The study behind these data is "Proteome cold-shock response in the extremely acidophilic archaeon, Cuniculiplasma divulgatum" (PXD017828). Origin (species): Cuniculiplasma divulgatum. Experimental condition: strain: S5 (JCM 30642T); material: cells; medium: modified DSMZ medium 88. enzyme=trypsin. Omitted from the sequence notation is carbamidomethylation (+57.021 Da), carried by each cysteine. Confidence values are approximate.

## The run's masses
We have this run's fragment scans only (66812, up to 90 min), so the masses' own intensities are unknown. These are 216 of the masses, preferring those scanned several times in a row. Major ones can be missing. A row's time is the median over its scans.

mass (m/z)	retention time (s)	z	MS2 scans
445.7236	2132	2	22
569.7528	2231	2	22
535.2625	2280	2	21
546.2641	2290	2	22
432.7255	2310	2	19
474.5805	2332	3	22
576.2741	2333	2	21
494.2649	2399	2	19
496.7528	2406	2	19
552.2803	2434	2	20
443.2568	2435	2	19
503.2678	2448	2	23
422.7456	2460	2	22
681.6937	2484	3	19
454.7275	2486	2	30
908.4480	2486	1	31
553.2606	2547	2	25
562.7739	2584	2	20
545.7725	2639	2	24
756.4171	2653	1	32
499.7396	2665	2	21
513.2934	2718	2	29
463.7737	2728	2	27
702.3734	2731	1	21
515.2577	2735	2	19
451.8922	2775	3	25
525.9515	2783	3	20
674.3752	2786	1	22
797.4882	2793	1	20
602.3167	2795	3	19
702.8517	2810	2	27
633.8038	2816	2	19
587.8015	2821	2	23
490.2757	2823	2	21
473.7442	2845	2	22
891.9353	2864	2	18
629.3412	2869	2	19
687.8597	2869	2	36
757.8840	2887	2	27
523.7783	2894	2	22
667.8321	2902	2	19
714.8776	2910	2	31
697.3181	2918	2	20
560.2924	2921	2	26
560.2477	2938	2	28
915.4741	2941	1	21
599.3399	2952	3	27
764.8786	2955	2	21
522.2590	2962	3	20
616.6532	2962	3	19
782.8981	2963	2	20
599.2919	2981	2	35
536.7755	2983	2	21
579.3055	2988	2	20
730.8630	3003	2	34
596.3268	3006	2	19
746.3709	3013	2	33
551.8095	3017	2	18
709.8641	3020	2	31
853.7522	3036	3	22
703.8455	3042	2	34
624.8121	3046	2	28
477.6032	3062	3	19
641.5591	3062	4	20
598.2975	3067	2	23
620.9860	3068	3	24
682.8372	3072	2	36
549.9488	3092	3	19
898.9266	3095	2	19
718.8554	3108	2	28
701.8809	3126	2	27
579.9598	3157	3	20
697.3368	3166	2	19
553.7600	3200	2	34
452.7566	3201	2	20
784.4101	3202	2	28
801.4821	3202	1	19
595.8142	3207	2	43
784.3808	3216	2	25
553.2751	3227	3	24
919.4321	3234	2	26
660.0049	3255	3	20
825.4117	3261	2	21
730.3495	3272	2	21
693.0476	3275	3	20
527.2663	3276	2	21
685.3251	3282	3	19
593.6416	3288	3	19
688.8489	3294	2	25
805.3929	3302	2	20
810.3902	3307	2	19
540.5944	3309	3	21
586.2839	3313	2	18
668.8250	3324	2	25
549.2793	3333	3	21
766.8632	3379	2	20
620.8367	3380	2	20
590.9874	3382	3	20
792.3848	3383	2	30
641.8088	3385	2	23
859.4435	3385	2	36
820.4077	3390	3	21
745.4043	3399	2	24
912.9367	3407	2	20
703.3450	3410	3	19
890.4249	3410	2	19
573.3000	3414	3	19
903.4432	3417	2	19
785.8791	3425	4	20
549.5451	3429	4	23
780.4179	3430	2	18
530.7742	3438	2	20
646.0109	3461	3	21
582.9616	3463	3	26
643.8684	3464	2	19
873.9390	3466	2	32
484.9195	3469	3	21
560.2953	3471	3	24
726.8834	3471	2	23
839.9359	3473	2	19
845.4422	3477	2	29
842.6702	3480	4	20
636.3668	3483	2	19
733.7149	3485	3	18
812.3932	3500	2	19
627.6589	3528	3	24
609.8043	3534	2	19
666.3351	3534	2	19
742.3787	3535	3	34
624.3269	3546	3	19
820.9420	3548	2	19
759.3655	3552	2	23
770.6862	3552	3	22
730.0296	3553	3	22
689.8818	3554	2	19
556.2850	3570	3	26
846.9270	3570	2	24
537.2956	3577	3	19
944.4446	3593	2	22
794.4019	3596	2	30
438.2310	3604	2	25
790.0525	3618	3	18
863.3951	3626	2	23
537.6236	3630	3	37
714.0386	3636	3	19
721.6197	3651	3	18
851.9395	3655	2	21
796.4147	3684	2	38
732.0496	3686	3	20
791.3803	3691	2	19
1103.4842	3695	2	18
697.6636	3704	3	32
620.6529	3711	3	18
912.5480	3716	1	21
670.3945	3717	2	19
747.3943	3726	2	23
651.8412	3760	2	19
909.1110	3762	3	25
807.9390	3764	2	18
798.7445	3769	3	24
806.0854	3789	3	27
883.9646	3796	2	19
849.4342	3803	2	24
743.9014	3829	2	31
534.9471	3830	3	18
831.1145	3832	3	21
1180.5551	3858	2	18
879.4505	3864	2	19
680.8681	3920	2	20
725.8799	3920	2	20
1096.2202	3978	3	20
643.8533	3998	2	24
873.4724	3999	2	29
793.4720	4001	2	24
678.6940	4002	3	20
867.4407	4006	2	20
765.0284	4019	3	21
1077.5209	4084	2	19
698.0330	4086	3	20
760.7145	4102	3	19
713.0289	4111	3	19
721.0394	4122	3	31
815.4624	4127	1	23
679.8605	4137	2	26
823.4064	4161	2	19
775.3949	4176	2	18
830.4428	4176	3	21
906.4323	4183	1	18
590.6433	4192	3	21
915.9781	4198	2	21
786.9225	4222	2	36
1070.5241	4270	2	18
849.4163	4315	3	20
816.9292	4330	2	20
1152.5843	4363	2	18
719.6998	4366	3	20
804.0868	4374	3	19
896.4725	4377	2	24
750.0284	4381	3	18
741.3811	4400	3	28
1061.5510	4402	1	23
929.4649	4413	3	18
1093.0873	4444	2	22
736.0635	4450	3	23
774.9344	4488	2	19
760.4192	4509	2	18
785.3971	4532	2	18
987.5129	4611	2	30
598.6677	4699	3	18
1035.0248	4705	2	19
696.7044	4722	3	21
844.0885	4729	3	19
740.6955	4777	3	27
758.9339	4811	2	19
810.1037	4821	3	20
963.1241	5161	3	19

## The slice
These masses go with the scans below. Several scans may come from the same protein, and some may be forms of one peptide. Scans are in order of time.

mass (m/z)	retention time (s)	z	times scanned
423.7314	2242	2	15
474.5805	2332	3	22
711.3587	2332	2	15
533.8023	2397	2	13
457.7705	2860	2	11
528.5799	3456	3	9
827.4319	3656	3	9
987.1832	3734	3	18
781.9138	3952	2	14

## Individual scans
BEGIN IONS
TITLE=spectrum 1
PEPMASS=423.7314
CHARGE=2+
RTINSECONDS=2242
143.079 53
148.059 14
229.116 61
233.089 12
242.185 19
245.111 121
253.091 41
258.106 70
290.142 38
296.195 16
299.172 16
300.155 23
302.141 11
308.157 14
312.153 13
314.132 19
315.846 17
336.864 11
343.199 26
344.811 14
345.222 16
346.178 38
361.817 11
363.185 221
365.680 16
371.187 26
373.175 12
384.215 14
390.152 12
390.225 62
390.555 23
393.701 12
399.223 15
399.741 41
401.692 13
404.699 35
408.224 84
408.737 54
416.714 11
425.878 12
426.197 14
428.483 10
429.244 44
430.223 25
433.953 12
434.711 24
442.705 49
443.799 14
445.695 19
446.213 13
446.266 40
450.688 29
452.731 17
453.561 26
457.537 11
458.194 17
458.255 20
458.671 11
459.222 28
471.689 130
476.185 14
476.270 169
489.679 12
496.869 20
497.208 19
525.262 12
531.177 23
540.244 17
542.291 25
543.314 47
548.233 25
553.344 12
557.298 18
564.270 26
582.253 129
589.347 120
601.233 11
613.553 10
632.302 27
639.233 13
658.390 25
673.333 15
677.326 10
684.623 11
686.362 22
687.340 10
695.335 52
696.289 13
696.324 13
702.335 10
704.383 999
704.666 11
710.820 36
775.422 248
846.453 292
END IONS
Best match: AADLISEK (99%)
Interpreted peaks:
b(2): 143.079
internal DL: 229.116
b(3): 258.106
internal ADL: 300.155
y(3): 363.185
b(4): 371.187
y(4)-H2O: 458.255
y(4): 476.270
y(5): 589.347
y(6)-H2O: 686.362
y(6)-NH3: 687.340
y(6): 704.383
y(7): 775.422
p: 846.453

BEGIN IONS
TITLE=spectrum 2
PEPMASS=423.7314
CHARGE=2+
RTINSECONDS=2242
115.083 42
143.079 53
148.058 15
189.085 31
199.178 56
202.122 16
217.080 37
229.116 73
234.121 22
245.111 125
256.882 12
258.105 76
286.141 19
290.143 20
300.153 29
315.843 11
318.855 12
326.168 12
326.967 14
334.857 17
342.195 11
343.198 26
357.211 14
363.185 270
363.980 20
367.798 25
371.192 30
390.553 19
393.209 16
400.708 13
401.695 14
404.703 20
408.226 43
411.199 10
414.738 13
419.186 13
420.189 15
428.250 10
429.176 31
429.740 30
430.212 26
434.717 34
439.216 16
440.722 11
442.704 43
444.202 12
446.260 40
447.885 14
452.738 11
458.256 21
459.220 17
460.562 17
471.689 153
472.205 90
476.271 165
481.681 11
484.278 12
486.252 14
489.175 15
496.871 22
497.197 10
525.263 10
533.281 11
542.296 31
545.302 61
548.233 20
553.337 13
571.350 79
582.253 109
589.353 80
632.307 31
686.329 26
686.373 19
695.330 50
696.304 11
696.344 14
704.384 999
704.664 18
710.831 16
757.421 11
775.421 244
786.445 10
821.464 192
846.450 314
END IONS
The same precursor as scan 1 and at about the same time. The peaks in common include that scan's b(3), b(4), y(3), y(4), y(5), y(6) and y(7).
Best match: AADLISEK (99%)
Interpreted peaks:
internal SE-CO: 189.085
internal SE: 217.080
internal DL: 229.116
b(3): 258.105
internal ADL: 300.153
a(4): 343.198
y(3): 363.185
b(4): 371.192
y(4)-H2O: 458.256
y(4): 476.271
b(5): 484.278
y(5)-H2O: 571.350
y(5): 589.353
y(6)-H2O: 686.373
y(6): 704.384
y(7)-H2O: 757.421
y(7): 775.421
p: 846.450

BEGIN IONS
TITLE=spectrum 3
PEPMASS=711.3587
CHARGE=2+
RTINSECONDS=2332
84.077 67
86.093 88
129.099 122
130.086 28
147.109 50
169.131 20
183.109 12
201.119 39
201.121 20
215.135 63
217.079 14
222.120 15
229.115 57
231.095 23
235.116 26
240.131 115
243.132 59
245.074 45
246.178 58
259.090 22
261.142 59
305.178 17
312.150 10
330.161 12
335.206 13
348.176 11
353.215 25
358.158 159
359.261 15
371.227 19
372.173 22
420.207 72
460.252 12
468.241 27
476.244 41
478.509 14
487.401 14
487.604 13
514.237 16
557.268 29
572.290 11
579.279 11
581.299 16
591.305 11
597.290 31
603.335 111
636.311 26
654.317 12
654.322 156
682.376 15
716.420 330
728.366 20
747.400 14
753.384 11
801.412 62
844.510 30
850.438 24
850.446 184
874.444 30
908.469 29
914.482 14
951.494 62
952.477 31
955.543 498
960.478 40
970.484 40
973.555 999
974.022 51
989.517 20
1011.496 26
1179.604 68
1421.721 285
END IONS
Best match: IEEVTPVPHDGTK (90%)
Interpreted peaks:
y(1)-NH3: 130.086
a(2): 215.135
b(2): 243.132
y(3): 305.178
b(3): 372.173
y(4): 420.207
y(9)(2+): 476.244
y(5): 557.268
b(5): 572.290
y(11)-H2O(2+): 581.299
y(6)-H2O: 636.311
y(6): 654.322
y(7): 753.384
y(8): 850.438
y(9): 951.494
y(11): 1179.604
p: 1421.721

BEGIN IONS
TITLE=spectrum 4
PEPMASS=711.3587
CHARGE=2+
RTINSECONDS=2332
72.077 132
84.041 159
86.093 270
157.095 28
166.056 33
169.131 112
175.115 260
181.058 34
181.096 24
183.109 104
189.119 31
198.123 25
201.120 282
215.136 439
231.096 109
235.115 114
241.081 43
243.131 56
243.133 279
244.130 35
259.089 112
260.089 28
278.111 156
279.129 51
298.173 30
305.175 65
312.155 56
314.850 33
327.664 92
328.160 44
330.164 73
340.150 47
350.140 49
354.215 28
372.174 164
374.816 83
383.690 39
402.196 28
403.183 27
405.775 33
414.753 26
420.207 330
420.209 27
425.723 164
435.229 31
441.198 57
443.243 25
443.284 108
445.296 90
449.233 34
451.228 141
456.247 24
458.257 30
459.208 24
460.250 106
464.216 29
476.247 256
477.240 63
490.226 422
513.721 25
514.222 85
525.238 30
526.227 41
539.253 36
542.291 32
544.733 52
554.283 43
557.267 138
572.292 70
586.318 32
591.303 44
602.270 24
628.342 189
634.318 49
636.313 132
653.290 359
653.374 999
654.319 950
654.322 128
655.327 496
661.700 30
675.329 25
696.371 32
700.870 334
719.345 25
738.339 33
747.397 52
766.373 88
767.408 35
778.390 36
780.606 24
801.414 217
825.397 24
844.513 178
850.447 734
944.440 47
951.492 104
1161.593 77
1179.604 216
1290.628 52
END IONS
Same precursor as scan 3 and at about the same time. The peaks in common include scan 3's b(5), y(4), y(5), y(6), y(8), y(9), y(9)(2+) and y(11).
Best match: IEEVTPVPHDGTK (90%)
Interpreted peaks:
a(2): 215.136
b(2): 243.133
internal EVT-H2O: 312.155
y(6)(2+): 327.664
internal EVT: 330.164
b(3): 372.174
y(4)-H2O: 402.196
y(4)-NH3: 403.183
y(4): 420.209
y(8)(2+): 425.723
internal EEVT: 459.208
y(9)(2+): 476.247
y(5)-H2O: 539.253
b(5)-H2O: 554.283
y(5): 557.267
b(5): 572.292
y(6)-H2O: 636.313
y(6): 654.322
y(8): 850.447
y(9): 951.492
y(11)-H2O: 1161.593
y(11): 1179.604
y(12)-H2O: 1290.628

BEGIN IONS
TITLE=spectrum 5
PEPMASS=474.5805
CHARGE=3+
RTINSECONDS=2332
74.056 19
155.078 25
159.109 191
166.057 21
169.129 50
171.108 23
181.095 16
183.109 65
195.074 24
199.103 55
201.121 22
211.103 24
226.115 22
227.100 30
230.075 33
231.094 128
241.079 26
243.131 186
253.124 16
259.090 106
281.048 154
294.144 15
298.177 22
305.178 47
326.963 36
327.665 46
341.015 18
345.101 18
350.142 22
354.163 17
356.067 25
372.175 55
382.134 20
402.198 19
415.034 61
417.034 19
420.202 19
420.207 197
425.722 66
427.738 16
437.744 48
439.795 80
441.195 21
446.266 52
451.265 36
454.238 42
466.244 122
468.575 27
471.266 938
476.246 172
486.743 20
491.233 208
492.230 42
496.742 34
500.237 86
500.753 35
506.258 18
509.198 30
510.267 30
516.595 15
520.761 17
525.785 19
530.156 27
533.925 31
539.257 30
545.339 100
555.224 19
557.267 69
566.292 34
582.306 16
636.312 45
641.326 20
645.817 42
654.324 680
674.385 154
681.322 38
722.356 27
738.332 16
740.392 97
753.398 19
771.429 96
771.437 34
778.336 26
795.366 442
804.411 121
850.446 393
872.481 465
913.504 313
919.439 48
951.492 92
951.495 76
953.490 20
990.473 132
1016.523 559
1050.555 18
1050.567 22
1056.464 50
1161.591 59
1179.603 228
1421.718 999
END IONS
Same neutral mass as scan 3, in a different charge state and at about the same time. Shared peaks include scan 3's y(4), y(5), y(6), y(7), y(8), y(9), y(9)(2+) and y(11).
Best match: IEEVTPVPHDGTK (99%)
Interpreted peaks:
b(2): 243.131
internal VTP: 298.177
y(3): 305.178
y(6)(2+): 327.665
b(3)-H2O: 354.163
b(3): 372.175
y(4)-H2O: 402.198
y(4): 420.207
y(8)(2+): 425.722
p-H2O(3+): 468.575
y(9)(2+): 476.246
y(10)(2+): 525.785
y(5)-H2O: 539.257
y(5): 557.267
y(6)-H2O: 636.312
y(12)-H2O(2+): 645.817
y(6): 654.324
y(7): 753.398
y(8): 850.446
y(9): 951.492
y(10): 1050.555
y(11)-H2O: 1161.591
y(11): 1179.603
p: 1421.718

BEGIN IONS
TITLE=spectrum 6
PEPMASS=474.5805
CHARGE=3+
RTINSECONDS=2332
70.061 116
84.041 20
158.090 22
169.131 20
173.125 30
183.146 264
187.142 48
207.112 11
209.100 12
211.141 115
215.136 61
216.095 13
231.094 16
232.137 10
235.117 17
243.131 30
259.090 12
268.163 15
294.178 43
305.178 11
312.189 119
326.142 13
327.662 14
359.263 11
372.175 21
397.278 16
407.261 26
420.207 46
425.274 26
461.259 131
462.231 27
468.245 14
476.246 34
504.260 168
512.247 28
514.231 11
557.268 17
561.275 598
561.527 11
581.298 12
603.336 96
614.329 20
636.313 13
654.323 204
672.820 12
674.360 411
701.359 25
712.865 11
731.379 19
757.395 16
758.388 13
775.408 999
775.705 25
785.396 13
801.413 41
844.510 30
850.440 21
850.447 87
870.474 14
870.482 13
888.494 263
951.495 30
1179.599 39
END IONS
The same precursor as scan 5 and at about the same time. The peaks in common include scan 5's y(4), y(5), y(6), y(6)(2+), y(8), y(9), y(9)(2+) and y(11).
Best match: IEEVTPVPHDGTK (90%)
Interpreted peaks:
a(2): 215.136
b(2): 243.131
y(3): 305.178
y(6)(2+): 327.662
b(3): 372.175
y(4): 420.207
y(9)(2+): 476.246
y(5): 557.268
y(11)-H2O(2+): 581.298
y(6)-H2O: 636.313
y(6): 654.323
y(8): 850.440
y(9): 951.495
y(11): 1179.599

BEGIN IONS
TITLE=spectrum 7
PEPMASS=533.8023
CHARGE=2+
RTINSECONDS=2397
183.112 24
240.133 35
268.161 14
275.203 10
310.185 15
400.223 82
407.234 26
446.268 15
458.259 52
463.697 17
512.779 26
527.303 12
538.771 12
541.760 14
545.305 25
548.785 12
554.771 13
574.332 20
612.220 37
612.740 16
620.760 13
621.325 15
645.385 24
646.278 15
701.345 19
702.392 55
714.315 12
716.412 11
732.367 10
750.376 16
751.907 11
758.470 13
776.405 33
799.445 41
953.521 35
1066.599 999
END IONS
Best match: IPGPGAQSAIR (99%)
Interpreted peaks:
b(3): 268.161
y(8)(2+): 400.223
y(4): 446.268
y(5): 574.332
b(7): 621.325
y(7): 702.392
y(8): 799.445
y(10): 953.521
p: 1066.599

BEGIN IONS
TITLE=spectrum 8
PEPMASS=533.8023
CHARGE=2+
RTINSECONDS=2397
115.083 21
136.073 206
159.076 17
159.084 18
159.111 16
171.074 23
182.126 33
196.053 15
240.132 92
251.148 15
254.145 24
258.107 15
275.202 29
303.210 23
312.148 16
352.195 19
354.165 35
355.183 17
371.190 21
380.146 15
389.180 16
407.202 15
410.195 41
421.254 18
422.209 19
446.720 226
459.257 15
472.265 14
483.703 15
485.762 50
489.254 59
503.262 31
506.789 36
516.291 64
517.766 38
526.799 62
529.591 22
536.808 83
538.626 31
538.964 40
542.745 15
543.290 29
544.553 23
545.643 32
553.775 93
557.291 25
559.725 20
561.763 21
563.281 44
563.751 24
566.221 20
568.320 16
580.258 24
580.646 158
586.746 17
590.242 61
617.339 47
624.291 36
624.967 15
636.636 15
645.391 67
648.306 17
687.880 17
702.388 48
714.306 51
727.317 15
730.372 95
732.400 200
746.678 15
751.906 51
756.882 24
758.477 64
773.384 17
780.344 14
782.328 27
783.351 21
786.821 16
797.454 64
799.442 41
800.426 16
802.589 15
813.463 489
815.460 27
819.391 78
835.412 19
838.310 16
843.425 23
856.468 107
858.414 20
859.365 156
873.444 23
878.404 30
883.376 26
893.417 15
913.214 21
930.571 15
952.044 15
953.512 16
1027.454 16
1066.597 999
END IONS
The same precursor as scan 7 and at about the same time. Shared peaks include scan 7's y(7), y(8) and y(10).
Best match: IPGPGAQSAIR (90%)
Interpreted peaks:
y(7): 702.388
y(8): 799.442
y(9): 856.468
y(10): 953.512
p: 1066.597

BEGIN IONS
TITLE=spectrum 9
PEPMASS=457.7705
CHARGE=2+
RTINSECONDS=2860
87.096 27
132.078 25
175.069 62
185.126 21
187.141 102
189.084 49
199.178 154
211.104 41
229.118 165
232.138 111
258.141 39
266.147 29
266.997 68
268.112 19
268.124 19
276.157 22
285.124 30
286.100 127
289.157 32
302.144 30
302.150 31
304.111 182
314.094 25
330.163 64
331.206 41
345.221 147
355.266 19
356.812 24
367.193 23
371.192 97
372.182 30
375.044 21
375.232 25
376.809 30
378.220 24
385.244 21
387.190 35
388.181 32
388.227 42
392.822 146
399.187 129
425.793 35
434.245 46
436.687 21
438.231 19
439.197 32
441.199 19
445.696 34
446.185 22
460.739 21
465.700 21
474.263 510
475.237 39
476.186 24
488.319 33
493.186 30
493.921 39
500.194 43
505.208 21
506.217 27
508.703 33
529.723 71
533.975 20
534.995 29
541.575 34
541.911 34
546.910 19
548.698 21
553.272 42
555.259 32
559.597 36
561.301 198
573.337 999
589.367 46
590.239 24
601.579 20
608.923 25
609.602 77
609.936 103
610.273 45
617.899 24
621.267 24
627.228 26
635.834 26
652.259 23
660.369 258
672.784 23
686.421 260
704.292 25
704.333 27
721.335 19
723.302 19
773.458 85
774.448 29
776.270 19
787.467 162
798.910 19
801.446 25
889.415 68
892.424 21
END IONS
Best match: IDPTISIR (90%)
Interpreted peaks:
b(2): 229.118
y(3): 375.232
y(4): 488.319
y(5): 589.367
y(6): 686.421
y(7): 801.446

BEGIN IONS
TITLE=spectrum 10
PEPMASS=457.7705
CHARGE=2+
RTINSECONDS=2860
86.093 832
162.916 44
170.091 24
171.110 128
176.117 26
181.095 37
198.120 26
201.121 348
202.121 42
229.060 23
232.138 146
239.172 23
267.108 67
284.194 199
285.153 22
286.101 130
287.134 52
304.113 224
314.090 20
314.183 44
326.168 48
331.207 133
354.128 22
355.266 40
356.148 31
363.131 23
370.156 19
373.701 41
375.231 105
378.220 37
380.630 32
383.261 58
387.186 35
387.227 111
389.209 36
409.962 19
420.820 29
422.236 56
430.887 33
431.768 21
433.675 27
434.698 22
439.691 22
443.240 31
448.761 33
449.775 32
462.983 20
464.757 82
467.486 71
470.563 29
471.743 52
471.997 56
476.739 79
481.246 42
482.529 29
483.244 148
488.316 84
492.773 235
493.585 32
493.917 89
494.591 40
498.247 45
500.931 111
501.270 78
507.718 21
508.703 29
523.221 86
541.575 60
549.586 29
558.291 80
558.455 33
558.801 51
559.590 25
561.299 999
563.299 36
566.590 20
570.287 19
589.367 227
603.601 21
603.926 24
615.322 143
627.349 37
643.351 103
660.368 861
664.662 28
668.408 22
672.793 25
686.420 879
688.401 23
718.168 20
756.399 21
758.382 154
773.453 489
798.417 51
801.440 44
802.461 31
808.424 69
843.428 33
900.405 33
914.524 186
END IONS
The same precursor as scan 9 and at about the same time. Shared peaks include scan 9's y(3), y(4), y(5), y(6) and y(7).
Best match: IDPTISIR (98%)
Interpreted peaks:
imm(L/I): 86.093
a(2): 201.121
b(3): 326.168
y(3): 375.231
p-H2O(2+): 448.761
y(4): 488.316
y(5): 589.367
y(6)-H2O: 668.408
y(6): 686.420
y(7): 801.440
p: 914.524

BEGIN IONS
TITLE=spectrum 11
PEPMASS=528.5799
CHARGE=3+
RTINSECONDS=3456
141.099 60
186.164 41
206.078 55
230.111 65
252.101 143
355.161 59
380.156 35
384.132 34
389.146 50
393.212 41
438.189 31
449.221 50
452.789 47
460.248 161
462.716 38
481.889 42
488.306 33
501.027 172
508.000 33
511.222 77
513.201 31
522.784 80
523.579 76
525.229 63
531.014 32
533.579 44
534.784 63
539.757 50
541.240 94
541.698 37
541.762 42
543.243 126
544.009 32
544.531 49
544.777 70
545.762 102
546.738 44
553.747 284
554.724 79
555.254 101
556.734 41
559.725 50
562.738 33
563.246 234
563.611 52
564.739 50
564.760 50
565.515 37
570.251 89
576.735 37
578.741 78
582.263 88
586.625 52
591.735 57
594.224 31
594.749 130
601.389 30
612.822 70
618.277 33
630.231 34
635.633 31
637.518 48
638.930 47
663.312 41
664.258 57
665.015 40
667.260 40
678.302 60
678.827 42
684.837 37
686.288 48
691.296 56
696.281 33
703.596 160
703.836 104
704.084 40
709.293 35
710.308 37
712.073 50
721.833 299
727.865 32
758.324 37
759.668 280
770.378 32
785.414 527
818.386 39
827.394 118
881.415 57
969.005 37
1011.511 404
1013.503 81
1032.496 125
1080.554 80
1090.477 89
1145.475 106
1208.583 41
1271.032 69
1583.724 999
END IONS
Best match: AASWDMHPLDGLDR (60%) / something unlisted (40%)
Interpreted peaks:
b(3): 230.111
y(7)(2+): 393.212
y(4): 460.248
b(5)-H2O: 513.201
b(10)-H2O(2+): 553.747
b(10)(2+): 562.738
y(7): 785.414
p: 1583.724

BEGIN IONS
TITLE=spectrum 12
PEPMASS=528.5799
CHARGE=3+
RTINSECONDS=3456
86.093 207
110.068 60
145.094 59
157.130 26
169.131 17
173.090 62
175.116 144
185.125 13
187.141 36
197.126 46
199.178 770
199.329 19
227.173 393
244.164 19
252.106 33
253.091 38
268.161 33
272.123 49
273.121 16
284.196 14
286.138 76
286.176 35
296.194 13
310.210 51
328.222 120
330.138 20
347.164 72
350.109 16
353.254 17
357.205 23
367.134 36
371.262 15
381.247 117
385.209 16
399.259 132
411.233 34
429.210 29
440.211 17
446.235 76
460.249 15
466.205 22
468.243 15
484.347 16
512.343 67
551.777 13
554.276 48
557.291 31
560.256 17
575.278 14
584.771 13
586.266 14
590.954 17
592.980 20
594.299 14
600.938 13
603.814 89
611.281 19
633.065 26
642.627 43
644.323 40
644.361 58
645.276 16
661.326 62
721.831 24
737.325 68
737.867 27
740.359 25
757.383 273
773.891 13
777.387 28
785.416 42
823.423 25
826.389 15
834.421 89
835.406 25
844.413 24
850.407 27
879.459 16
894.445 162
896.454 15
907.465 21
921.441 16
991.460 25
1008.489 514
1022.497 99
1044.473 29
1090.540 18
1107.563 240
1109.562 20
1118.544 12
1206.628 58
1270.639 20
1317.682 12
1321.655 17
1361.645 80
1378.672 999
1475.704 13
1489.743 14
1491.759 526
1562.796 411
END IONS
Best match: AASWDMHPLDGLDR (85%) / something unlisted (15%)
Interpreted peaks:
imm(L/I): 86.093
imm(H): 110.068
y(1): 175.116
y(2)-NH3: 273.121
y(4): 460.249
y(5): 575.278
y(10)(2+): 584.771
y(7): 785.416
b(9)-H2O: 991.460

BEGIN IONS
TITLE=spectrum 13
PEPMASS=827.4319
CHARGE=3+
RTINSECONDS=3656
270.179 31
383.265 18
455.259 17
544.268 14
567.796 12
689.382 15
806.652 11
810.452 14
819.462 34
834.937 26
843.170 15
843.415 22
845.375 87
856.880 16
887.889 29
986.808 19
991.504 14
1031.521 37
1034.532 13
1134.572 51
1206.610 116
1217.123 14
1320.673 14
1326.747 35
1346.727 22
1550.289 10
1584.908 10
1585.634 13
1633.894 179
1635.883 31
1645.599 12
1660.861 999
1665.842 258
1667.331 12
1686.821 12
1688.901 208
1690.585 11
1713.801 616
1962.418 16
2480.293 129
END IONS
Best match: IYSSQNNTIILVTDQTGAETLAK (55%) / something unlisted (45%)
Interpreted peaks:
y(11)(2+): 567.796
y(7): 689.382
b(10): 1134.572
b(12): 1346.727
p: 2480.293

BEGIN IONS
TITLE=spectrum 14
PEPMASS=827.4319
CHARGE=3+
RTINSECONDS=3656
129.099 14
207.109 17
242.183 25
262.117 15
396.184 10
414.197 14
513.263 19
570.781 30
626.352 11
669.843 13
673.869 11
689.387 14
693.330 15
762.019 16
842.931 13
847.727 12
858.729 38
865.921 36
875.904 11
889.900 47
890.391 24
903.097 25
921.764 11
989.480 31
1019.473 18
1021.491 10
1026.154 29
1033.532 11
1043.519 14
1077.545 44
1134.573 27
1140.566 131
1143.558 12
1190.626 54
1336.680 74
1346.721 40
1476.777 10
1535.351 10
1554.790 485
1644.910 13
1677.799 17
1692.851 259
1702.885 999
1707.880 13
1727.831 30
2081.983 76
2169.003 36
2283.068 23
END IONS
Best match: IYSSQNNTIILVTDQTGAETLAK (85%) / something unlisted (15%)
Interpreted peaks:
y(13)(2+): 673.869
y(7): 689.387
b(6): 693.330
b(8)-H2O: 890.391
b(9): 1021.491
y(10): 1033.532
b(10): 1134.573
b(12): 1346.721

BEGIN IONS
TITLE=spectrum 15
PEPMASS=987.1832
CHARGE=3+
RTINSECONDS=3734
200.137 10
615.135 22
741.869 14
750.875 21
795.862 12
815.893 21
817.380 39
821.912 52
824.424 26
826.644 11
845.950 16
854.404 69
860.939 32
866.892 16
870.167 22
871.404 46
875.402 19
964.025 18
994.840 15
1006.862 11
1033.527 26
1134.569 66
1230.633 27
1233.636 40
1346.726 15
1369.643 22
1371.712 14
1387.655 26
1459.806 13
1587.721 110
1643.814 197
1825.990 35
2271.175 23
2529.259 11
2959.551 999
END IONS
Best match: TGIAHIYSSQNNTIILVTDQTGAETLAK (90%)
Interpreted peaks:
b(14)-H2O(2+): 741.869
b(14)(2+): 750.875
b(18)(2+): 964.025
y(10): 1033.527
y(11): 1134.569
y(12): 1233.636
y(13): 1346.726
b(13)-H2O: 1369.643
b(26)(2+): 1371.712
b(13): 1387.655
y(14): 1459.806
b(17): 1825.990
b(21): 2271.175
p: 2959.551

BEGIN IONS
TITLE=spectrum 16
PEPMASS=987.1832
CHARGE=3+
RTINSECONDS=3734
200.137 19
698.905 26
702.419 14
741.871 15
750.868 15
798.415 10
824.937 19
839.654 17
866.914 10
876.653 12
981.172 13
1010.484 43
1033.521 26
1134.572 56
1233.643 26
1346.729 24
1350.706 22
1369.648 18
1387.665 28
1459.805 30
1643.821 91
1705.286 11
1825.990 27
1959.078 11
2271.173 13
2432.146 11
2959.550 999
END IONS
The same precursor as scan 15 and at about the same time. Shared peaks include scan 15's b(13), b(17), b(21), y(10), y(11), y(12), y(13) and y(14).
Best match: TGIAHIYSSQNNTIILVTDQTGAETLAK (90%)
Interpreted peaks:
b(14)-H2O(2+): 741.871
b(15)-H2O(2+): 798.415
y(10): 1033.521
y(11): 1134.572
y(12): 1233.643
y(13): 1346.729
b(13)-H2O: 1369.648
b(13): 1387.665
y(14): 1459.805
b(17): 1825.990
b(21): 2271.173
p: 2959.550

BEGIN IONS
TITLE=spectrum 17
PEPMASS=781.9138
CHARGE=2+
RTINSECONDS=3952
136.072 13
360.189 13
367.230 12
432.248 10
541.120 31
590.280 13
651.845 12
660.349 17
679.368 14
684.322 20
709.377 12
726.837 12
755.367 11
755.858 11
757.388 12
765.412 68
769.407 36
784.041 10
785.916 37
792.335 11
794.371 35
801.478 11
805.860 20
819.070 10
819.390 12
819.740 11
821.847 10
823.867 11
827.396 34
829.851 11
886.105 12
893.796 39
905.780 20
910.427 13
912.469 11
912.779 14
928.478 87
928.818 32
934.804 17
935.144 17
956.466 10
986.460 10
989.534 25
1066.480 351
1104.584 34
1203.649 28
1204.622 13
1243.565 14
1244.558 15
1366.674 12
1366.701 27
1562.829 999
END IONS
Best match: VPYVDGMVVLDTVR (90%)
Interpreted peaks:
b(3): 360.189
y(7): 801.478
y(9): 989.534
y(10): 1104.584
y(11): 1203.649
y(12): 1366.701
p: 1562.829

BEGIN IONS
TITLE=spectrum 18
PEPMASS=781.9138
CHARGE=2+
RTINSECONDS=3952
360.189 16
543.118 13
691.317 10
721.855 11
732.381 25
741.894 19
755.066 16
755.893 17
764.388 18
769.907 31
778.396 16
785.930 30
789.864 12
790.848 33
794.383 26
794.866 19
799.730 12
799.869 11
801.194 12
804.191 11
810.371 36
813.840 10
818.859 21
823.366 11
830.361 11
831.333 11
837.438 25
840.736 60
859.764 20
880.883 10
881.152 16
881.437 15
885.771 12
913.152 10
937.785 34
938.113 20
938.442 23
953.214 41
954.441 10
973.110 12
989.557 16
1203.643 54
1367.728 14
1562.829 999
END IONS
The same precursor as scan 17 and at about the same time. Shared peaks include scan 17's b(3), y(9) and y(11).
Best match: VPYVDGMVVLDTVR (60%) / something unlisted (40%)
Interpreted peaks:
b(3): 360.189
y(13)(2+): 732.381
y(9): 989.557
y(11): 1203.643
p: 1562.829

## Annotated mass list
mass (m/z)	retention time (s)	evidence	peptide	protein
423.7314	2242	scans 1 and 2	AADLISEK	rps11
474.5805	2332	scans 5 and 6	IEEVTPVPHDGTK	rps11
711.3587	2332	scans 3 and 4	IEEVTPVPHDGTK	rps11
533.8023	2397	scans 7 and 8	IPGPGAQSAIR	rps11
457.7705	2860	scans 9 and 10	IDPTISIR	Succinate dehydrogenase/fumarate reductase subunit B (A0A1N5T7B4)
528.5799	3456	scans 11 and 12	AASWDMHPLDGLDR	Succinate dehydrogenase/fumarate reductase subunit B (A0A1N5T7B4)
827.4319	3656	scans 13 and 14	IYSSQNNTIILVTDQTGAETLAK	rps11
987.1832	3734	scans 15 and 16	TGIAHIYSSQNNTIILVTDQTGAETLAK	rps11
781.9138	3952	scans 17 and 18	VPYVDGMVVLDTVR	Succinate dehydrogenase/fumarate reductase subunit B (A0A1N5T7B4)

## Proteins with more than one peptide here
- Scans 1, 2, 3, 4, 5, 6, 7, 8, 14, 15 and 16: 5 peptides of Small ribosomal subunit protein uS11 (rps11, A0A1N5VW12). These scans cover residues 4-31, 53-60, 83-93 and 105-117 of its 127 residues. Scan 13 may belong here too.
- Scans 9, 10, 12 and 17: 3 peptides of Succinate dehydrogenase/fumarate reductase subunit B (CSP5_0487, A0A1N5T7B4). These scans cover residues 27-40, 46-53 and 173-186 of its 250 residues. Scans 11 and 18 may belong here too.